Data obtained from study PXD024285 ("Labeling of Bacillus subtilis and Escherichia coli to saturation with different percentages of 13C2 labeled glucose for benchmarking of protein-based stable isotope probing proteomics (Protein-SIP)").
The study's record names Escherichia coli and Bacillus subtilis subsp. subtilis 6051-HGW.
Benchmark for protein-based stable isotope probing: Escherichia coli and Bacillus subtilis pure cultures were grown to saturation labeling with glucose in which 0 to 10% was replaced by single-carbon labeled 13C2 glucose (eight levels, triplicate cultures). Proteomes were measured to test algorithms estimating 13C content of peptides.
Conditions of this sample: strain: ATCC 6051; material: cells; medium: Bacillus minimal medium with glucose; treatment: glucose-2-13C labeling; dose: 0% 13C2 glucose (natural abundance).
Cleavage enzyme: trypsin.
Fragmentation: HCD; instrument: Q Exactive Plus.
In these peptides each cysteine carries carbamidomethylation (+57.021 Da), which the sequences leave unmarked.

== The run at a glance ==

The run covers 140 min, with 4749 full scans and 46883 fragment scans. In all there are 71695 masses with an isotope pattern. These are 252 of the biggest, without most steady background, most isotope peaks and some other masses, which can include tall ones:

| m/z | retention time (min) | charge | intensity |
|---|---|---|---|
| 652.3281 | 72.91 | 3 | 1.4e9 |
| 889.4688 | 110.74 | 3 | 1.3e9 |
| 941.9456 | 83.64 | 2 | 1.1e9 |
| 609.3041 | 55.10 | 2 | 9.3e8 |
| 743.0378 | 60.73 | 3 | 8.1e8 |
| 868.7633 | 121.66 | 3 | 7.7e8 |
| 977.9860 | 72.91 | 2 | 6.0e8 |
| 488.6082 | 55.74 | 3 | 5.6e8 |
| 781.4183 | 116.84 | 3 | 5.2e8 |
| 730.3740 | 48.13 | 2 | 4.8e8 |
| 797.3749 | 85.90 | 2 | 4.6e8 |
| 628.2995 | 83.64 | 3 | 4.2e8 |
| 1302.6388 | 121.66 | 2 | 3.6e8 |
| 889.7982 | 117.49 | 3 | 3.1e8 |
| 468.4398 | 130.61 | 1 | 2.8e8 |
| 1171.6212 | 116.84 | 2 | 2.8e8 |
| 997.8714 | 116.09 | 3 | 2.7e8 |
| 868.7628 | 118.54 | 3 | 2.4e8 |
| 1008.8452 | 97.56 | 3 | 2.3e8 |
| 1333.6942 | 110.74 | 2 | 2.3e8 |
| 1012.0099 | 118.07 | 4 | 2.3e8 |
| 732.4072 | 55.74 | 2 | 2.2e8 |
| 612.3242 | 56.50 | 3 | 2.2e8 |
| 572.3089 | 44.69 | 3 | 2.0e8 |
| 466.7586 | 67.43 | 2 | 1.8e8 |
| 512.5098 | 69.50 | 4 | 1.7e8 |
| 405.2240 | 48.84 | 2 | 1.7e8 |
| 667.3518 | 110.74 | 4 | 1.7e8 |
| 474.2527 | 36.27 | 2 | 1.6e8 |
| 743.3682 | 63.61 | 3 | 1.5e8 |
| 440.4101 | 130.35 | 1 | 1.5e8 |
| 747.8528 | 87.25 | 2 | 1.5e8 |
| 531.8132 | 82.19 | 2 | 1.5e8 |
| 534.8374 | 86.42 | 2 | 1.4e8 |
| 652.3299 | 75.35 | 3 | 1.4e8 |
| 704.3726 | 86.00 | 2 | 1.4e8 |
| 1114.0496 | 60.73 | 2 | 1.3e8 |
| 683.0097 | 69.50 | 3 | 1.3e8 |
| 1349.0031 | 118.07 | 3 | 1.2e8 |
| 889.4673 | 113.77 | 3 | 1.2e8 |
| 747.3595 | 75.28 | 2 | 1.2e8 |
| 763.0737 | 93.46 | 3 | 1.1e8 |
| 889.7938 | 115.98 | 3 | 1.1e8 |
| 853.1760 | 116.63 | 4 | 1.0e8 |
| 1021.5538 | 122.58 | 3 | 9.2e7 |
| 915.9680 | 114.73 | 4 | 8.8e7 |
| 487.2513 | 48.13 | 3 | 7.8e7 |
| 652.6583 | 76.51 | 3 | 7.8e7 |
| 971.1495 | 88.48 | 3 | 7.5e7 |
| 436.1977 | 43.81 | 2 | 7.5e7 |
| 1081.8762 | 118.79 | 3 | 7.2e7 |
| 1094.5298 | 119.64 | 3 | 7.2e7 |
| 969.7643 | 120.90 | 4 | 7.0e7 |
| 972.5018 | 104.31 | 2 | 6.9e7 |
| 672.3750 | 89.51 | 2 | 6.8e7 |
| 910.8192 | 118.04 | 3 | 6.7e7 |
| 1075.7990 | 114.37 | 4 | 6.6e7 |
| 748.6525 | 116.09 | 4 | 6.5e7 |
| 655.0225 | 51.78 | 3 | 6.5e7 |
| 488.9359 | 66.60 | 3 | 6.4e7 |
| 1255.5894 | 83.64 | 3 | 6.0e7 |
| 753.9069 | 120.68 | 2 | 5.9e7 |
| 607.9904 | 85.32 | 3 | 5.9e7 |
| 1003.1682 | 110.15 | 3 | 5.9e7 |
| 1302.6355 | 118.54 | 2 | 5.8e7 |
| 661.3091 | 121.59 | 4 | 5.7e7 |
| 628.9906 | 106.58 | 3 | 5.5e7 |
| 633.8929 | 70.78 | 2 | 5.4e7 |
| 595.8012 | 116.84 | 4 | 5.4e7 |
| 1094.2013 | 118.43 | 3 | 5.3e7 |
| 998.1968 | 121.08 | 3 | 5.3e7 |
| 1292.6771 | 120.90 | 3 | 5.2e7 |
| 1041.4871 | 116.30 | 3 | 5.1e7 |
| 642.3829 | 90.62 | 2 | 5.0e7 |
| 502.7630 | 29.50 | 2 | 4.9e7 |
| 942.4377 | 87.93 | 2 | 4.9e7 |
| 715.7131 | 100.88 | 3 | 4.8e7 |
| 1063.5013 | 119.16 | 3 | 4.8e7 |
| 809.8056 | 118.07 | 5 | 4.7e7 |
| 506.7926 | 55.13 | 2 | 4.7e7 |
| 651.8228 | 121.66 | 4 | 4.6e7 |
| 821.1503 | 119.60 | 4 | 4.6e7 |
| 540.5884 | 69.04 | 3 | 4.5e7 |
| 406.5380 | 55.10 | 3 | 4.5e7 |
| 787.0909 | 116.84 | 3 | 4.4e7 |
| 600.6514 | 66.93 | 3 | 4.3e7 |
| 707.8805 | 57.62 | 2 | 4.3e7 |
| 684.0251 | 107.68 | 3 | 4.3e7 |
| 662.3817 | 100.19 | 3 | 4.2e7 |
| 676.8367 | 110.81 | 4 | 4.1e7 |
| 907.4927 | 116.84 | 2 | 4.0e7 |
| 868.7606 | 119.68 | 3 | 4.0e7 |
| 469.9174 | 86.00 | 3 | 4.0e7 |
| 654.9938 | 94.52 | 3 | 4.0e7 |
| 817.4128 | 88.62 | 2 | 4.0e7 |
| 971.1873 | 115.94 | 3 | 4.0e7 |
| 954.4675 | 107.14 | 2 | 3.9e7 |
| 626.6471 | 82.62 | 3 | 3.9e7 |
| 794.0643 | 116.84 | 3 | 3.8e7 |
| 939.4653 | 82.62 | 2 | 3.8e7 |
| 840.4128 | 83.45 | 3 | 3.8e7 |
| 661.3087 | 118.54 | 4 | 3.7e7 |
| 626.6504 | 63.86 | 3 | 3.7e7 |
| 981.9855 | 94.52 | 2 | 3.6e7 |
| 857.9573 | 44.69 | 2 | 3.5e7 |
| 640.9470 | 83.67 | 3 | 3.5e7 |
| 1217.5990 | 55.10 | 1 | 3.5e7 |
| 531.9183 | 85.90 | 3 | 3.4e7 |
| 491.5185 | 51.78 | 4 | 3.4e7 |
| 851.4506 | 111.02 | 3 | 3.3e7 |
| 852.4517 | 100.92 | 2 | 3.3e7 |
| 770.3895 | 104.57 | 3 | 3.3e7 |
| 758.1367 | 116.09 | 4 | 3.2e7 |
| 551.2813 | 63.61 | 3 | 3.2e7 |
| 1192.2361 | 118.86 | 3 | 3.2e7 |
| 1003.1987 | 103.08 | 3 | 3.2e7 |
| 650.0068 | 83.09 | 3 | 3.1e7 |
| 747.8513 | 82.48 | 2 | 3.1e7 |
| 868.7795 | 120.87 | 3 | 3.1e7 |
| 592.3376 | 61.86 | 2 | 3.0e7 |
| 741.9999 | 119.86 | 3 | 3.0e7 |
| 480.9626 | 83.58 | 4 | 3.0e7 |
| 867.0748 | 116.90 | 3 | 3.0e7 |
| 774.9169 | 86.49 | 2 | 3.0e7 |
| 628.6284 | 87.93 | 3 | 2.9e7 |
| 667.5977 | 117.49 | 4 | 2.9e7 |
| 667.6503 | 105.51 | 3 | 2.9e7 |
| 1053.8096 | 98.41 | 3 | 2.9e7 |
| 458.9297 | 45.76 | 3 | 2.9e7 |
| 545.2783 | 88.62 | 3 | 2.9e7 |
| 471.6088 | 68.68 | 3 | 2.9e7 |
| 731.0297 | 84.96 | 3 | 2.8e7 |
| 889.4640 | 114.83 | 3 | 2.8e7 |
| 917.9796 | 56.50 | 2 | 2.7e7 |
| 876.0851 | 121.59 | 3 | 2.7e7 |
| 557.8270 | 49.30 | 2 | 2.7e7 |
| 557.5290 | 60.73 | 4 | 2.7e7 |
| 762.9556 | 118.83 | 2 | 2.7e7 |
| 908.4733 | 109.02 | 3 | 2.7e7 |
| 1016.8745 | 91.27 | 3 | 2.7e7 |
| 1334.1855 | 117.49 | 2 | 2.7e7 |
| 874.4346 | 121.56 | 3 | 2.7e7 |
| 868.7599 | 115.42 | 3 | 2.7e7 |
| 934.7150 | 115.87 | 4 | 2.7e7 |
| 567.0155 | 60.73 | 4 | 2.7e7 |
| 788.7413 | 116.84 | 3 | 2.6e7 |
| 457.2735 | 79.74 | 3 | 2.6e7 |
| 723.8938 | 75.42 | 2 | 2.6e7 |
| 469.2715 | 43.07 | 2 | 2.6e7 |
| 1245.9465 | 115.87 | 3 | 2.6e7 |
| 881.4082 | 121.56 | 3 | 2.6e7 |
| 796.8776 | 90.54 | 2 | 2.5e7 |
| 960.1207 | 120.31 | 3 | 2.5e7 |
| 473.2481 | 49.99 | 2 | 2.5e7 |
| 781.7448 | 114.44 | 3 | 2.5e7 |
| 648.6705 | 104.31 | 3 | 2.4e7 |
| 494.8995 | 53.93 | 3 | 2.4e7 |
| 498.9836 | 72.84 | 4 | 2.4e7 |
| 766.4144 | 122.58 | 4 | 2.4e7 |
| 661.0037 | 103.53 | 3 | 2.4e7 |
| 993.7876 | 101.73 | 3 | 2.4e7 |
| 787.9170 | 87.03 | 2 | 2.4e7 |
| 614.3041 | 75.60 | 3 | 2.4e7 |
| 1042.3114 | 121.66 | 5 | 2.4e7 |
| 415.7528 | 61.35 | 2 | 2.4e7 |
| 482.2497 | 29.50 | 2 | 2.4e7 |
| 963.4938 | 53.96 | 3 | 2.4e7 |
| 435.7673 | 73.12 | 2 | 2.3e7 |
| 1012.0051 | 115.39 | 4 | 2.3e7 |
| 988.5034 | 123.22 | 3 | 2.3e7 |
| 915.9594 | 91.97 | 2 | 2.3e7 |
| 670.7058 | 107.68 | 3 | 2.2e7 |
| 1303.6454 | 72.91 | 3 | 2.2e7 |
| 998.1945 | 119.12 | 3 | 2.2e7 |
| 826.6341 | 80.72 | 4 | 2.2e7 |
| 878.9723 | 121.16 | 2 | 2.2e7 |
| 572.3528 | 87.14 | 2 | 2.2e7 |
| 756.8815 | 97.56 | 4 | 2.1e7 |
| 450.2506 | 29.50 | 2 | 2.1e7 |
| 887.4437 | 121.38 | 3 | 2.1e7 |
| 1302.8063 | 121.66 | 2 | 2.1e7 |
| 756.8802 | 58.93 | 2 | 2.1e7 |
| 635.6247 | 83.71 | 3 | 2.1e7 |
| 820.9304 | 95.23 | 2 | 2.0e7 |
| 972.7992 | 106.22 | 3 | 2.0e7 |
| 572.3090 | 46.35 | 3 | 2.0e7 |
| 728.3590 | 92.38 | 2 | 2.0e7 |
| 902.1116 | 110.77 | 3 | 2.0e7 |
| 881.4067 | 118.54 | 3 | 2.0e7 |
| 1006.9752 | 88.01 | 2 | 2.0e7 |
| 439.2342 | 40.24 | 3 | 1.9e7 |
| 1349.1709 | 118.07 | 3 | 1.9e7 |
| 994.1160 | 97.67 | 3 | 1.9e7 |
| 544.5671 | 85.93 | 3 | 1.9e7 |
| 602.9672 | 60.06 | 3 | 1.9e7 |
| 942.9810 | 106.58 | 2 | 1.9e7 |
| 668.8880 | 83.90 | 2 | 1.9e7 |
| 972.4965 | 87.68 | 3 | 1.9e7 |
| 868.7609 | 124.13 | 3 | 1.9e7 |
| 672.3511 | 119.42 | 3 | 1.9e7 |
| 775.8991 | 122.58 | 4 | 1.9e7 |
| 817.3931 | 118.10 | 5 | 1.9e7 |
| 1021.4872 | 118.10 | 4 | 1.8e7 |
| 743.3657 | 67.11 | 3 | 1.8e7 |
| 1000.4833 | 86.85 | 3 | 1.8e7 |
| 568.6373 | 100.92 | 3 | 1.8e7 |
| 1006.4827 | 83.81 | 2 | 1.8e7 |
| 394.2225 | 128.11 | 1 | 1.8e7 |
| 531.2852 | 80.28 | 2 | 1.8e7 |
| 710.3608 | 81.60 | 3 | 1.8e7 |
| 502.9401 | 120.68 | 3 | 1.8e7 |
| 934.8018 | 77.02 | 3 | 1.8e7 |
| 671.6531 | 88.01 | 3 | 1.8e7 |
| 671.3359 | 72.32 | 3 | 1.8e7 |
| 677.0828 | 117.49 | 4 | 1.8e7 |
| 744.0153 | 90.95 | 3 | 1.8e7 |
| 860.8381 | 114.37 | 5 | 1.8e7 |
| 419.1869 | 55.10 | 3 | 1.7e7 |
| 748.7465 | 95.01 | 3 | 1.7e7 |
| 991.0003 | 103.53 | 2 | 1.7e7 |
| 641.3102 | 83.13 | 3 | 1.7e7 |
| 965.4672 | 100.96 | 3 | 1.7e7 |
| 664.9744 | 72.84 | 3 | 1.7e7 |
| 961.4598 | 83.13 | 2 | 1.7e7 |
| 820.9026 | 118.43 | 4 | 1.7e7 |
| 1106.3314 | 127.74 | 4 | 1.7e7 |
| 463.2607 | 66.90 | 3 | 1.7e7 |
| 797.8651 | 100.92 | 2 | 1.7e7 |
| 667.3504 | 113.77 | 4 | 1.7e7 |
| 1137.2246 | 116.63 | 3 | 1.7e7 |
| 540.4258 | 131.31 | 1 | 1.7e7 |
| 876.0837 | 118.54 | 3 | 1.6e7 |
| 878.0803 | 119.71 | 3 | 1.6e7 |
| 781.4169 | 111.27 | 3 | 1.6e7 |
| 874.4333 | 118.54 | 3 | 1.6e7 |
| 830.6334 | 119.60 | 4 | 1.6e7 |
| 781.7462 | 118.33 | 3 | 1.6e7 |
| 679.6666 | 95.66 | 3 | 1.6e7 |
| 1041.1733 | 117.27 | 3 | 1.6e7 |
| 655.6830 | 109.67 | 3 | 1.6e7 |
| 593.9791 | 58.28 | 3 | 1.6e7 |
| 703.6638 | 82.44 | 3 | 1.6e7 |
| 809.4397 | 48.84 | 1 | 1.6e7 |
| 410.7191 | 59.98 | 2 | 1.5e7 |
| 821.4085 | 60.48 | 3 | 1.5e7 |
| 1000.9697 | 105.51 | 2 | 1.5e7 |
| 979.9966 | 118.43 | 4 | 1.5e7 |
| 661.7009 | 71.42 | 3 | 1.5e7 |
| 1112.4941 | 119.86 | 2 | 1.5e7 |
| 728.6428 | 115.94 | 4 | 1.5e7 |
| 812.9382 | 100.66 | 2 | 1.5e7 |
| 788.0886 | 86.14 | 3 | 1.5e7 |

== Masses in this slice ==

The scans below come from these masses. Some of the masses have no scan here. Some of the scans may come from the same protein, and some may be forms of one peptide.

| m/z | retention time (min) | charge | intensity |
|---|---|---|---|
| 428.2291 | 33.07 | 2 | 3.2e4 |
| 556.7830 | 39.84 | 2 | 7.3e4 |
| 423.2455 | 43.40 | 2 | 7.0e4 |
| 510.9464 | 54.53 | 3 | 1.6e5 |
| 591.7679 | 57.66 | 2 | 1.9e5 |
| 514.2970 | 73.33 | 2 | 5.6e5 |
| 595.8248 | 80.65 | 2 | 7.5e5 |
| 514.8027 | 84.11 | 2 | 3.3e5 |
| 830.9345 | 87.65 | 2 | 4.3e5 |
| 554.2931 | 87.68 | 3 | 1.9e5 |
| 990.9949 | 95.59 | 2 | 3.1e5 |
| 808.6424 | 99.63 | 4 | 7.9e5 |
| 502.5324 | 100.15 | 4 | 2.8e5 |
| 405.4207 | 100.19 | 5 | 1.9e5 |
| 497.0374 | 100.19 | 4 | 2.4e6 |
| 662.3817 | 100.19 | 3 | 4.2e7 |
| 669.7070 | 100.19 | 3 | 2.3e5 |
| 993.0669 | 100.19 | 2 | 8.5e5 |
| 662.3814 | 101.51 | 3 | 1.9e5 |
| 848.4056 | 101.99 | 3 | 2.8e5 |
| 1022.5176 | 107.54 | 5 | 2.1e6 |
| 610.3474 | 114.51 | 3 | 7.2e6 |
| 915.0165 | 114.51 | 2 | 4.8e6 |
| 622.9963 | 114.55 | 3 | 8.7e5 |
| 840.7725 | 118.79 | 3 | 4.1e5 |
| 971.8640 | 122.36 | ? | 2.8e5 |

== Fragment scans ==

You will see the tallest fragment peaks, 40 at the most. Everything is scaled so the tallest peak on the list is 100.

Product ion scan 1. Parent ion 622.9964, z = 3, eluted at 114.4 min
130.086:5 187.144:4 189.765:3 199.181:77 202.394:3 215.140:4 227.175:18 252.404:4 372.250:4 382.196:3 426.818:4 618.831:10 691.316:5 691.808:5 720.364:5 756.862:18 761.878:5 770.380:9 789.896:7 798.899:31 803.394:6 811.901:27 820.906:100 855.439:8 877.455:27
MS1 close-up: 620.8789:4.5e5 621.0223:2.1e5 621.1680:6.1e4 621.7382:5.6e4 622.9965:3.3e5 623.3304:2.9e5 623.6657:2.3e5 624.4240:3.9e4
Best hit: IITTSDEILQELVNLK with a calcium ion in place of two protons (+37.947 Da) (unlocalised)
How sure: outside chance, 30%
Also possible: anything else (favoured, 70%)
From: Flagellar basal-body rod protein FlgG (flgG, P23446), if the peptide is right
Labelled peaks: 820.906 (y14^2) | 199.181 (a2) | 877.455 (y15^2) | 811.901 (y14-H2O^2) | 227.175 (b2) | 618.831 (y10^2) | 770.380 (y13^2) | 761.878 (y13-NH3^2) | 130.086 (y1-NH3) | 187.144 (int(IT-CO)) | 215.140 (int(IT))

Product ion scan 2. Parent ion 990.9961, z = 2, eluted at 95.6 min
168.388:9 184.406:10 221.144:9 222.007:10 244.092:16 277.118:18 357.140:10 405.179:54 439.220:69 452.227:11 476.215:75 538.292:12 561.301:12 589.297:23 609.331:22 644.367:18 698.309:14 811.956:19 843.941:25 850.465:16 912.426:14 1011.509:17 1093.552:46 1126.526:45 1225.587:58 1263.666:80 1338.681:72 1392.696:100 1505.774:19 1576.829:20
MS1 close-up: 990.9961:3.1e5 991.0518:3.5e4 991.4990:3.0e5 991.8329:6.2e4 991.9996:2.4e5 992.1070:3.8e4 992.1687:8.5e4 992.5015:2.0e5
Best hit: FEQAIEGLDQLQAVYEK
How sure: secure, 99%
Also possible: none
From: Fructosamine deglycase FrlB (frlB, O32157)
Labelled peaks: 1392.696 (y12) | 1263.666 (y11) | 476.215 (b4) | 439.220 (y3) | 405.179 (b3) | 1093.552 (y9) | 843.941 (y15-H2O^2) | 589.297 (b5) | 609.331 (y5) | 1576.829 (y14) | 1505.774 (y13) | 277.118 (b2) | 850.465 (y7) | 244.092 (int(DQ)) | 561.301 (a5) | 538.292 (y4)

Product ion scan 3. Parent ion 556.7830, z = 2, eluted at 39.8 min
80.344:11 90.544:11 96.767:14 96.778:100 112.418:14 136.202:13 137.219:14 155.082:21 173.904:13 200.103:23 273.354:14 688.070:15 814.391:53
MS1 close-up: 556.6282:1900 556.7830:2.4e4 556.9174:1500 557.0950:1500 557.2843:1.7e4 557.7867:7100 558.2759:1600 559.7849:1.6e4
Best hit: GAAVTSAYSASK
How sure: uncertain, 60%
Also possible: anything else (uncertain, 40%)
From: Uncharacterized oxidoreductase YoxD (yoxD, P14802), if the peptide is right
Labelled peaks: 814.391 (y8) | 200.103 (b3)

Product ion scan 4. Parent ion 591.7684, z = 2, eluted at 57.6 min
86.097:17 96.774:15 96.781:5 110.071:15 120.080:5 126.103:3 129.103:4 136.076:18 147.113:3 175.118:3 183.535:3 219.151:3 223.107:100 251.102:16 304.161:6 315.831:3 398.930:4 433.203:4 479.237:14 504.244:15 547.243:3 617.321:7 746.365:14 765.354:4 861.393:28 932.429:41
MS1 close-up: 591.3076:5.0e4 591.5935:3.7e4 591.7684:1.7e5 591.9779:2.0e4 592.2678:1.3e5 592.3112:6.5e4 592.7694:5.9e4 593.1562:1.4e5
Best hit: SYADELAEER
How sure: secure, 99%
Also possible: none
From: Fructosamine deglycase FrlB (frlB, O32157)
Labelled peaks: 223.107 (a2) | 932.429 (y8) | 861.393 (y7) | 136.076 (imm Y) | 86.097 (imm L/I) | 251.102 (b2) | 504.244 (y4) | 746.365 (y6) | 617.321 (y5) | 304.161 (y2) | 433.203 (y3) | 175.118 (y1)

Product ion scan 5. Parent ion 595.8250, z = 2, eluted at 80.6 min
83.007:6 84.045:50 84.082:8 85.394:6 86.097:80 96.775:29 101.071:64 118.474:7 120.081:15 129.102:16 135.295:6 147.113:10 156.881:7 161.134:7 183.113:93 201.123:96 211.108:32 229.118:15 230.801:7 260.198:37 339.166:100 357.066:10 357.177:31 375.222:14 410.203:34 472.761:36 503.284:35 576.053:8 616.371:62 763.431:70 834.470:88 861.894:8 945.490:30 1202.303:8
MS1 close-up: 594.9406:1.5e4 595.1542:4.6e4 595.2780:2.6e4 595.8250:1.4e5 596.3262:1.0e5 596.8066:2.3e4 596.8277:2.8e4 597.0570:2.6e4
Best hit: EVQAFLQDLK
How sure: secure, 99%
Also possible: none
From: Fructosamine deglycase FrlB (frlB, O32157)
Labelled peaks: 339.166 (b3-H2O) | 201.123 (a2) | 834.470 (y7) | 86.097 (imm L/I) | 763.431 (y6) | 101.071 (imm Q) | 616.371 (y5) | 84.045 (imm E-H2O) | 260.198 (y2) | 472.761 (y8-H2O^2) | 503.284 (y4) | 410.203 (b4-H2O) | 211.108 (b2-H2O) | 357.177 (b3) | 945.490 (y8-NH3) | 129.102 (y1-H2O) | 120.081 (imm F) | 229.118 (b2) | 375.222 (y3) | 147.113 (y1) | 84.082 (imm K-NH3)

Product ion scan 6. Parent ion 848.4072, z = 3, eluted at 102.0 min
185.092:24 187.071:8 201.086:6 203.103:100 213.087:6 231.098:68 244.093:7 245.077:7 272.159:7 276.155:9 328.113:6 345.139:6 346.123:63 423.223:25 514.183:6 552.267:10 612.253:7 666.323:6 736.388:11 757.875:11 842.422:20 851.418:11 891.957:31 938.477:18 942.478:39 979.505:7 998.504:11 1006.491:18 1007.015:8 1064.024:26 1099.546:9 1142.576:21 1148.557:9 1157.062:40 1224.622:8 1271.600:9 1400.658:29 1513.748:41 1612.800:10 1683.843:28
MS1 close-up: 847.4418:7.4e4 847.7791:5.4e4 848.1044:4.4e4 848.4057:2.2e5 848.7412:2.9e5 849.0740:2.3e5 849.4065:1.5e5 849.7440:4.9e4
Best hit: TEDADQTVAVLEEYKDALEFEK
How sure: secure, 99%
Also possible: none
From: Aspartokinase 2 (lysC, P08495)
Labelled peaks: 203.103 (a2) | 231.098 (b2) | 346.123 (b3) | 1513.748 (y12) | 1157.062 (y20^2) | 942.478 (y16^2) | 891.957 (y15^2) | 1400.658 (y11) | 1683.843 (y14) | 1064.024 (y18^2) | 423.223 (y3) | 1142.576 (y9) | 842.422 (y14^2) | 851.418 (y7) | 736.388 (y6) | 1612.800 (y13) | 552.267 (y4) | 276.155 (y2) | 1099.546 (y19^2) | 1271.600 (y10) | 1148.557 (y20-NH3^2) | 187.071 (int(DA)) | 244.093 (int(DQ)) | 272.159 (int(TVA)) | 245.077 (int(ED)) | 979.505 (y8) | 213.087 (b2-H2O) | 514.183 (b5-H2O) | 345.139 (int(DQT)) | 328.113 (b3-H2O)

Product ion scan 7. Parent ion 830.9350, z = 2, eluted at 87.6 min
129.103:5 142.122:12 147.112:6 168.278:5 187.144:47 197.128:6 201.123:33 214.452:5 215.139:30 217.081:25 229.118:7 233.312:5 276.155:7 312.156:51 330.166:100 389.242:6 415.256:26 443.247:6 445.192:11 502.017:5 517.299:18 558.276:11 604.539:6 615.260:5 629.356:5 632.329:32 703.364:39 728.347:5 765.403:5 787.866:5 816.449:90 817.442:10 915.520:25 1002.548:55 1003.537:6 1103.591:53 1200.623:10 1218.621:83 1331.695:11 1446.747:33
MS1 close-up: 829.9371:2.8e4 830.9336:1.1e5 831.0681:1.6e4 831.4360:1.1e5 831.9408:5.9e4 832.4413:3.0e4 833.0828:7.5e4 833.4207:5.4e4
Best hit: ITDIDTSVLADQLEK
How sure: secure, 99%
Also possible: none
From: Aspartokinase 2 (lysC, P08495)
Labelled peaks: 330.166 (b3) | 816.449 (y7) | 1218.621 (y11) | 1002.548 (y9) | 1103.591 (y10) | 312.156 (b3-H2O) | 187.144 (a2) | 703.364 (y6) | 1446.747 (y13) | 201.123 (int(DI-CO)) | 632.329 (y5) | 215.139 (b2) | 415.256 (a4) | 217.081 (int(TD)) | 915.520 (y8) | 517.299 (y4) | 445.192 (int(TDID)) | 1331.695 (y12) | 558.276 (b5) | 1200.623 (y11-H2O) | 229.118 (int(DI)) | 276.155 (y2) | 197.128 (b2-H2O) | 443.247 (b4) | 147.112 (y1) | 389.242 (y3) | 728.347 (b7-H2O) | 129.103 (y1-H2O)

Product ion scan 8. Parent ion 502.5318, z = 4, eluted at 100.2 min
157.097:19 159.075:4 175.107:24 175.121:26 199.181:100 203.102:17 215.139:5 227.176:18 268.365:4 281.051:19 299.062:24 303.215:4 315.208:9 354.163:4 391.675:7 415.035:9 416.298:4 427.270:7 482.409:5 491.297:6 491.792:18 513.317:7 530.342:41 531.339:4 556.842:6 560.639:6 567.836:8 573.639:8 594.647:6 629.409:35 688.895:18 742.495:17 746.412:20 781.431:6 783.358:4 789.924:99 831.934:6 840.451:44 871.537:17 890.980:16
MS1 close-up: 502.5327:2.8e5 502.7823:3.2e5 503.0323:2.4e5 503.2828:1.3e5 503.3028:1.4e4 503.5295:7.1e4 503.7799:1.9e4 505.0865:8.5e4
Best hit: IITTSDEILQELVNLKR, carrying a sodium ion in place of a proton (+21.982 Da) at an undetermined site
How sure: probable, 90%
Also possible: none
From: Flagellar basal-body rod protein FlgG (flgG, P23446)
Labelled peaks: 199.181 (a2) | 789.924 (y13^2) | 840.451 (y14^2) | 530.342 (y4) | 629.409 (y5) | 175.121 (y1) | 175.107 (int(TT-CO)) | 746.412 (y12^2) | 688.895 (y11^2) | 491.792 (y8-NH3^2) | 227.176 (b2) | 203.102 (int(TT)) | 871.537 (y7) | 742.495 (y6) | 890.980 (y15^2) | 315.208 (y5^2) | 513.317 (y4-NH3) | 427.270 (y7-H2O^2) | 491.297 (y8-H2O^2) | 560.639 (y14^3) | 556.842 (y9^2) | 831.934 (y14-NH3^2) | 215.139 (int(IT)) | 303.215 (y2) | 416.298 (y3)

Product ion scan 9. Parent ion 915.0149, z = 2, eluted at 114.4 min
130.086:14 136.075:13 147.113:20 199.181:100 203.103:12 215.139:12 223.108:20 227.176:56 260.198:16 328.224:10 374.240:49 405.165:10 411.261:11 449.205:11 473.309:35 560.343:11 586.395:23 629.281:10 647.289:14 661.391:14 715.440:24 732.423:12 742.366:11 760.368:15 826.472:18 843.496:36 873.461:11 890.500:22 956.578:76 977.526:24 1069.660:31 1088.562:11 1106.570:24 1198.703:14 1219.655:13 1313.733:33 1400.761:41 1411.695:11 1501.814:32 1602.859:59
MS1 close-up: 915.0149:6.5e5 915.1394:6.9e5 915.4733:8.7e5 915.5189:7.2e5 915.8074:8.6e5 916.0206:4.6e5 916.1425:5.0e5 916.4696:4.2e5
Best hit: IITTSDEILQELVNLK
How sure: secure, 99%
Also possible: none
From: Flagellar basal-body rod protein FlgG (flgG, P23446)
Labelled peaks: 199.181 (a2) | 956.578 (y8) | 1602.859 (y14) | 227.176 (b2) | 374.240 (y3) | 1400.761 (y12) | 843.496 (y7) | 473.309 (y4) | 1313.733 (y11) | 1501.814 (y13) | 1069.660 (y9) | 715.440 (y6) | 586.395 (y5) | 147.113 (y1) | 826.472 (y7-NH3) | 260.198 (y2) | 760.368 (b7) | 1198.703 (y10) | 130.086 (y1-NH3) | 215.139 (int(IT)) | 203.103 (int(TT)) | 411.261 (b4-H2O) | 742.366 (b7-H2O) | 873.461 (b8) | 405.165 (int(TTSD)) | 328.224 (b3)

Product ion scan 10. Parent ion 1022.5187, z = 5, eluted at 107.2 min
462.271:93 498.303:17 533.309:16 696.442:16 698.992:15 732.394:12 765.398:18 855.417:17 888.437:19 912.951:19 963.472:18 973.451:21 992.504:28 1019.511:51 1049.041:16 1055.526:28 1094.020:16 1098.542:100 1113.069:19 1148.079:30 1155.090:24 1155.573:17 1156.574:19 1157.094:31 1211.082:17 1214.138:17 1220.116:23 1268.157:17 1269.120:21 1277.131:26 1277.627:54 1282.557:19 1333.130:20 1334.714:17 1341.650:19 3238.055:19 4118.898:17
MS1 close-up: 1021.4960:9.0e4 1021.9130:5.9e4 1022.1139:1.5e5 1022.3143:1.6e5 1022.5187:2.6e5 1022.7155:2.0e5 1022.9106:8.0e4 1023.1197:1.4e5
Best hit: no peptide assigned

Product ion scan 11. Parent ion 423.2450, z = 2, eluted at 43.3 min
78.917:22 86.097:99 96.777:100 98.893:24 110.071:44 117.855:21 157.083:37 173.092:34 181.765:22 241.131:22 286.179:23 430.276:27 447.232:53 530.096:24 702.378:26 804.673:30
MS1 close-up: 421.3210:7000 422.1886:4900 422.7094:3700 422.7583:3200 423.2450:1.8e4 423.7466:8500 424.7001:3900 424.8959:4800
Best hit: TALITGGGR
How sure: probable, 90%
Also possible: none
From: Uncharacterized oxidoreductase YoxD (yoxD, P14802)
Labelled peaks: 86.097 (imm L/I) | 447.232 (y5) | 173.092 (b2) | 286.179 (b3)

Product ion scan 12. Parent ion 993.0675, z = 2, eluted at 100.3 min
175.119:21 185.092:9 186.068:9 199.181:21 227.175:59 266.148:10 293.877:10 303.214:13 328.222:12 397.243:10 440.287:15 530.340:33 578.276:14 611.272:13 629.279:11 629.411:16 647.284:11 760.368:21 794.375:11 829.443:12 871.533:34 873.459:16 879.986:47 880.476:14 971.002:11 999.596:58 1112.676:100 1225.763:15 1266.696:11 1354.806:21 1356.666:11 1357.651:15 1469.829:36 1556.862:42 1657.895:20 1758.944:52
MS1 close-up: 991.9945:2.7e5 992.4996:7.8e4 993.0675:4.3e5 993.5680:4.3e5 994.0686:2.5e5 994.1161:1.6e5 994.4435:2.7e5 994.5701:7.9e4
Relative to scan 8, the neutral mass is about 21.98 Da lighter. The peaks in common include scan 8's b2, y1, y2, y4, y5 and y7. Shifted by that mass, divided by the ion's charge: scan 8's y15^2 to 879.986.
Best hit: IITTSDEILQELVNLKR
How sure: secure, 99%
Also possible: none
From: Flagellar basal-body rod protein FlgG (flgG, P23446)
Labelled peaks: 1112.676 (y9) | 227.175 (b2) | 999.596 (y8) | 1758.944 (y15) | 879.986 (y15^2) | 1556.862 (y13) | 1469.829 (y12) | 871.533 (y7) | 530.340 (y4) | 1354.806 (y11) | 760.368 (b7) | 199.181 (a2) | 175.119 (y1) | 1657.895 (y14) | 629.411 (y5) | 873.459 (b8) | 1225.763 (y10) | 440.287 (int(LVNL)) | 303.214 (y2) | 328.222 (b3)

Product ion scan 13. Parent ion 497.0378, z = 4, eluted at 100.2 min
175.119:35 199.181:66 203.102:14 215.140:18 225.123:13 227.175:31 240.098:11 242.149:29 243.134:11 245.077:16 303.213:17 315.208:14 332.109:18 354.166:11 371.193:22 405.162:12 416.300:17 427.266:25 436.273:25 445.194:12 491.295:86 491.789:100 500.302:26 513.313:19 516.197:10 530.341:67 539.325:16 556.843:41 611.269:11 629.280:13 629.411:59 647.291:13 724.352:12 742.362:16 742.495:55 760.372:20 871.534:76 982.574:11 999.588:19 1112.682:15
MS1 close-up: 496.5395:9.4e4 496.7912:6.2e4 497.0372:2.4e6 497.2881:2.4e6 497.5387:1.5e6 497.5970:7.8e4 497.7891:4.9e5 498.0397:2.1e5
The same neutral mass as scan 12, at another charge and at about the same time. Recurring here: that scan's b7, y1, y2, y4, y5, y7, y8 and y9.
Best hit: IITTSDEILQELVNLKR
How sure: secure, 99%
Also possible: none
From: Flagellar basal-body rod protein FlgG (flgG, P23446)
Labelled peaks: 491.789 (y8-NH3^2) | 491.295 (y8-H2O^2) | 871.534 (y7) | 530.341 (y4) | 199.181 (a2) | 629.411 (y5) | 742.495 (y6) | 556.843 (y9^2) | 175.119 (y1) | 227.175 (b2) | 242.149 (int(LQ)) | 500.302 (y8^2) | 436.273 (y7^2) | 427.266 (y7-H2O^2) | 371.193 (int(LQE)) | 760.372 (b7) | 999.588 (y8) | 513.313 (y4-NH3) | 332.109 (int(SDE)) | 215.140 (int(IT)) | 416.300 (y3) | 303.213 (y2) | 742.362 (b7-H2O) | 245.077 (int(DE)) | 1112.682 (y9) | 315.208 (y5^2) | 203.102 (int(TT)) | 225.123 (int(EI-H2O)) | 445.194 (int(SDEI)) | 405.162 (int(TTSD)) | 243.134 (int(EI)) | 982.574 (y8-NH3)

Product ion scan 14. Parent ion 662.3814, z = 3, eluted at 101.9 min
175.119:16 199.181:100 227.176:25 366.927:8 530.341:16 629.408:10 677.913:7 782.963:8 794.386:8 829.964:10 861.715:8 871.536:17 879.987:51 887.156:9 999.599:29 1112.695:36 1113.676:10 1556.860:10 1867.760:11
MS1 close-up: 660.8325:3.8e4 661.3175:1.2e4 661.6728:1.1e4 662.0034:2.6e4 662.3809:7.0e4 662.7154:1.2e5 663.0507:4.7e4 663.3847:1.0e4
The same neutral mass as scan 13, at another charge, but 2 min later. Shared peaks include that scan's b2, y1, y4, y5, y7, y8 and y9.
Best hit: IITTSDEILQELVNLKR
How sure: secure, 99%
Also possible: none
From: Flagellar basal-body rod protein FlgG (flgG, P23446)
Labelled peaks: 199.181 (a2) | 879.987 (y15^2) | 1112.695 (y9) | 999.599 (y8) | 227.176 (b2) | 871.536 (y7) | 175.119 (y1) | 530.341 (y4) | 1556.860 (y13) | 629.408 (y5) | 677.913 (y11^2)

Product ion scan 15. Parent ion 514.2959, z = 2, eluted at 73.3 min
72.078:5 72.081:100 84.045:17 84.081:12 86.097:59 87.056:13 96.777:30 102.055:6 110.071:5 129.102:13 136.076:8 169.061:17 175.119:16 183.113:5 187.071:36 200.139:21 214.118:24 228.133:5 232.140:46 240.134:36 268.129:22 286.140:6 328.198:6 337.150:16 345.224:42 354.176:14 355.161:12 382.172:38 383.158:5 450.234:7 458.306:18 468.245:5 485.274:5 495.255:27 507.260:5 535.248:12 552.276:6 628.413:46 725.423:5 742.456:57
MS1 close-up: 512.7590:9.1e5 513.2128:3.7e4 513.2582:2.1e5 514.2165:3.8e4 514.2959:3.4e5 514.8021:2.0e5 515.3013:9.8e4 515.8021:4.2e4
Best hit: EGVNIGLIGR
How sure: secure, 99%
Also possible: none
From: Uncharacterized oxidoreductase YoxD (yoxD, P14802)
Labelled peaks: 72.081 (imm V) | 86.097 (imm L/I) | 742.456 (y7) | 628.413 (y6) | 232.140 (y2) | 345.224 (y3) | 382.172 (b4-H2O) | 187.071 (b2) | 495.255 (b5-H2O) | 214.118 (int(VN)) | 268.129 (b3-H2O) | 200.139 (int(NI-CO)) | 458.306 (y4) | 84.045 (imm E-H2O) | 169.061 (b2-H2O) | 175.119 (y1) | 87.056 (imm N) | 286.140 (b3) | 102.055 (a1) | 328.198 (y3-NH3) | 552.276 (b6-H2O) | 383.158 (b4-NH3) | 228.133 (int(NI)) | 725.423 (y7-NH3)

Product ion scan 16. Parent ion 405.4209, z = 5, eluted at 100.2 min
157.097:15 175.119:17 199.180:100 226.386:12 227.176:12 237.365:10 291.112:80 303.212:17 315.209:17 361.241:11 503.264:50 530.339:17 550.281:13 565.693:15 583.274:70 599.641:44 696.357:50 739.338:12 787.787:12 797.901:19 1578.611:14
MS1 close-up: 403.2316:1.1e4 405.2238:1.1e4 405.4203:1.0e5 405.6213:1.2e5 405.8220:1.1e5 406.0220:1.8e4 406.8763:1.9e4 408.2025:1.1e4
Best hit: IITTSDEILQELVNLKR + a calcium ion in place of two protons (+37.947 Da) (site open)
How sure: uncertain, 40%
Also possible: anything else (uncertain, 60%)
From: Flagellar basal-body rod protein FlgG (flgG, P23446), if the peptide is right
Labelled peaks: 199.180 (a2) | 503.264 (y12^3) | 599.641 (y15^3) | 797.901 (y13^2) | 175.119 (y1) | 315.209 (y5^2) | 303.212 (y2) | 530.339 (y4) | 227.176 (b2)

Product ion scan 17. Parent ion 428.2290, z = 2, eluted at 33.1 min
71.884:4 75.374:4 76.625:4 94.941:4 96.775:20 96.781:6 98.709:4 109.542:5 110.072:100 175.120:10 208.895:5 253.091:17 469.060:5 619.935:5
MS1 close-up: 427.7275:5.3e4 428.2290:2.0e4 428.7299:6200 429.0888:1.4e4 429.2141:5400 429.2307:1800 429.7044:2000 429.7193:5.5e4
Best hit: DHILAMR
How sure: favoured, 80%
Also possible: anything else (outside chance, 20%)
From: Uncharacterized protein (Z1553, A0A9Q6ZN19, Escherichia coli), if the peptide is right
Labelled peaks: 110.072 (imm H) | 253.091 (b2) | 175.120 (y1)

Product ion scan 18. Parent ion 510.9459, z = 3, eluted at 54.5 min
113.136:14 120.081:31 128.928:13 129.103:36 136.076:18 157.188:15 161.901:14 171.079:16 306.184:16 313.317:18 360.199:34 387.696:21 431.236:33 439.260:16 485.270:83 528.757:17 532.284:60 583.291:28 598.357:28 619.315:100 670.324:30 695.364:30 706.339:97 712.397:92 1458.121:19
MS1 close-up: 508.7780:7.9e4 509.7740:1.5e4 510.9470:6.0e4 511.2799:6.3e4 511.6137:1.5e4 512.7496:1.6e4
Best hit: KAGDIINISSTAGQR
How sure: secure, 99%
Also possible: none
From: Uncharacterized oxidoreductase YoxD (yoxD, P14802)
Labelled peaks: 619.315 (y6) | 712.397 (b7) | 485.270 (b5) | 532.284 (y5) | 360.199 (y3) | 431.236 (y4) | 120.081 (b3-H2O^2) | 598.357 (b6)

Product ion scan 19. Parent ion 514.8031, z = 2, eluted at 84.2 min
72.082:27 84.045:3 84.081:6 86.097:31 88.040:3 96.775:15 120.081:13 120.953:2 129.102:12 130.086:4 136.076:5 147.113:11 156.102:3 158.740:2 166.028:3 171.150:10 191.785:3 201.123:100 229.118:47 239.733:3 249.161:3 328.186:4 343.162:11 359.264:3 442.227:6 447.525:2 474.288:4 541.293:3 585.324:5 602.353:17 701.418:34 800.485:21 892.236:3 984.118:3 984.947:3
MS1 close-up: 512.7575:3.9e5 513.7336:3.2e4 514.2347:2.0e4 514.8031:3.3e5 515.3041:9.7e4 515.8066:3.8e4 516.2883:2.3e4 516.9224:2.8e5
Best hit: DLVVQDVLK
How sure: secure, 99%
Also possible: none
From: Thymidylate kinase (tmk, P37537)
Labelled peaks: 201.123 (a2) | 229.118 (b2) | 701.418 (y6) | 86.097 (imm L/I) | 72.082 (imm V) | 800.485 (y7) | 602.353 (y5) | 129.102 (y1-H2O) | 343.162 (int(VQD)) | 147.113 (y1) | 442.227 (int(VVQD)) | 84.081 (imm K-NH3) | 585.324 (y5-NH3) | 328.186 (b3) | 130.086 (y1-NH3) | 474.288 (y4) | 359.264 (y3) | 88.040 (a1) | 84.045 (imm Q-NH3)

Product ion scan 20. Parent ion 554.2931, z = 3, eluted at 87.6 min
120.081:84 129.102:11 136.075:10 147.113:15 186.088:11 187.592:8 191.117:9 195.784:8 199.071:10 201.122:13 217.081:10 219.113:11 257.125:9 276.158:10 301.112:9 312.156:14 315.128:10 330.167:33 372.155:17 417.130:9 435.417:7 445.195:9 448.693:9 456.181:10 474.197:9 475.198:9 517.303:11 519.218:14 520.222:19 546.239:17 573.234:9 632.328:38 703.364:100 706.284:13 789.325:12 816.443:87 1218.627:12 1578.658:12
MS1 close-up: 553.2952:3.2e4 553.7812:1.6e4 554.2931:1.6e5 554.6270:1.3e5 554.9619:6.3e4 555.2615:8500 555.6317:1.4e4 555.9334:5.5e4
The same neutral mass as scan 7, in a different charge state and at about the same time. Recurring here: that scan's b3, y1, y2, y4, y5, y6, y7 and y11.
Best hit: ITDIDTSVLADQLEK
How sure: secure, 99%
Also possible: none
From: Aspartokinase 2 (lysC, P08495)
Labelled peaks: 703.364 (y6) | 816.443 (y7) | 632.328 (y5) | 330.167 (b3) | 147.113 (y1) | 312.156 (b3-H2O) | 1218.627 (y11) | 129.102 (y1-H2O) | 517.303 (y4) | 217.081 (int(TD)) | 276.158 (y2) | 199.071 (int(TD-H2O)) | 445.195 (int(TDID))

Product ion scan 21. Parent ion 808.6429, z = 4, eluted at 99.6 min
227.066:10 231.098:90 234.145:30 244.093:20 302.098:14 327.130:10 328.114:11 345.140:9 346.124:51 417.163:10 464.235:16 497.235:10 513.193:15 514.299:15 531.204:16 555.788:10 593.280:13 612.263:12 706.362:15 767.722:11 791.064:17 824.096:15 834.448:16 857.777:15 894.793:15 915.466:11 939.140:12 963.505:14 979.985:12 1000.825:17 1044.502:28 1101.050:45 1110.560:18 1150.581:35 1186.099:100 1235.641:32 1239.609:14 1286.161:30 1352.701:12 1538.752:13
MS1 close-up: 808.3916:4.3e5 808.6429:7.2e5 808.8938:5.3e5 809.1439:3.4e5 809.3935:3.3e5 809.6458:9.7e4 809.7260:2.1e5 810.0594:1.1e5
Best hit: TEDADQTVAVLEEYKDALEFEKIETESK picked at isotope +1
How sure: secure, 99%
Also possible: none
From: Aspartokinase 2 (lysC, P08495)
Labelled peaks: 1186.099 (y20^2) | 231.098 (b2) | 346.124 (b3) | 1101.050 (y18^2) | 1150.581 (y19^2) | 1235.641 (y21^2) | 1286.161 (y22^2) | 234.145 (y2) | 1044.502 (y17^2) | 244.093 (int(DQ)) | 1110.560 (y9) | 1000.825 (y26^3) | 791.064 (y20^3) | 464.235 (y4) | 834.448 (y7) | 824.096 (y21^3) | 706.362 (y6) | 857.777 (y22^3) | 1239.609 (y10) | 302.098 (int(DAD)) | 963.505 (y8) | 593.280 (y5) | 1538.752 (y13) | 1352.701 (y11) | 979.985 (y16^2) | 328.114 (b3-H2O) | 915.466 (y15^2) | 555.788 (y9^2) | 327.130 (int(DQT-H2O)) | 417.163 (b4) | 345.140 (int(DQT))

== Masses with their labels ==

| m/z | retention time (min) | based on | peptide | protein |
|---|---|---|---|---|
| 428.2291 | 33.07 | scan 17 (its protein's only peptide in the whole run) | DHILAMR (uncertain) | Uncharacterized protein (A0A9Q6ZN19), if the peptide is right (rests on one peptide) |
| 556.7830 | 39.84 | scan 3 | GAAVTSAYSASK (uncertain) | yoxD, if the peptide is right |
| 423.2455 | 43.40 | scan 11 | TALITGGGR | yoxD |
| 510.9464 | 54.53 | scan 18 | KAGDIINISSTAGQR | yoxD |
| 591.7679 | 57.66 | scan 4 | SYADELAEER | frlB |
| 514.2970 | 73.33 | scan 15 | EGVNIGLIGR | yoxD |
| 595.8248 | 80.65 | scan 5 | EVQAFLQDLK | frlB |
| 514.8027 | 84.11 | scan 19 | DLVVQDVLK | tmk |
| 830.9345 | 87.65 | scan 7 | ITDIDTSVLADQLEK | lysC |
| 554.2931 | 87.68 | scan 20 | ITDIDTSVLADQLEK | lysC |
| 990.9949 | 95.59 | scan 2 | FEQAIEGLDQLQAVYEK | frlB |
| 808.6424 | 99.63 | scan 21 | TEDADQTVAVLEEYKDALEFEKIETESK picked at isotope +1 | lysC |
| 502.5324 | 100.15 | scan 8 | IITTSDEILQELVNLKR, carrying a sodium ion in place of a proton (+21.982 Da) at an undetermined site | flgG |
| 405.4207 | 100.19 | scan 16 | IITTSDEILQELVNLKR with a calcium ion in place of two protons (+37.947 Da) (unlocalised) (only a guess) | flgG, if the peptide is right |
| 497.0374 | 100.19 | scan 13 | IITTSDEILQELVNLKR | flgG |
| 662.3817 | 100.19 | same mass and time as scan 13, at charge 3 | IITTSDEILQELVNLKR | flgG |
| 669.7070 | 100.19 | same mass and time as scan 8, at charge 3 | IITTSDEILQELVNLKR plus a sodium ion in place of a proton (+21.982 Da), site not determined | flgG |
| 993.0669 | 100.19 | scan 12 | IITTSDEILQELVNLKR | flgG |
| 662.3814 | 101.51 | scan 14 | IITTSDEILQELVNLKR | flgG |
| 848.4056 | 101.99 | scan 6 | TEDADQTVAVLEEYKDALEFEK | lysC |
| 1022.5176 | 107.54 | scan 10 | unlabelled | - |
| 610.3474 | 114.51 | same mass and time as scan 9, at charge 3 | IITTSDEILQELVNLK | flgG |
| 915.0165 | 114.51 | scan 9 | IITTSDEILQELVNLK | flgG |
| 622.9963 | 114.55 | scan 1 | IITTSDEILQELVNLK with a calcium ion in place of two protons (+37.947 Da); the site is not settled (only a guess) | flgG, if the peptide is right |
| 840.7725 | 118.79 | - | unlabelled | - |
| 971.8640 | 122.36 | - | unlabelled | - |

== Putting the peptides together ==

- Scans 2, 4 and 5: 3 peptides of Fructosamine deglycase FrlB (frlB, O32157). These scans cover residues 11-20, 157-173 and 304-313 of its 328 residues.
- Scans 6, 7, 20 and 21: 3 peptides of Aspartokinase 2 (lysC, P08495). These scans cover residues 113-127 and 310-337 of its 408 residues.
- Scans 8, 9, 12, 13 and 14: 2 peptides of Flagellar basal-body rod protein FlgG (flgG, P23446). These scans cover residues 248-264 of its 264 residues. Scans 1 and 16 may belong here too.
- Scans 11, 15 and 18: 3 peptides of Uncharacterized oxidoreductase YoxD (yoxD, P14802). These scans cover residues 8-16, 29-38 and 133-147 of its 238 residues. Scan 3 may belong here too.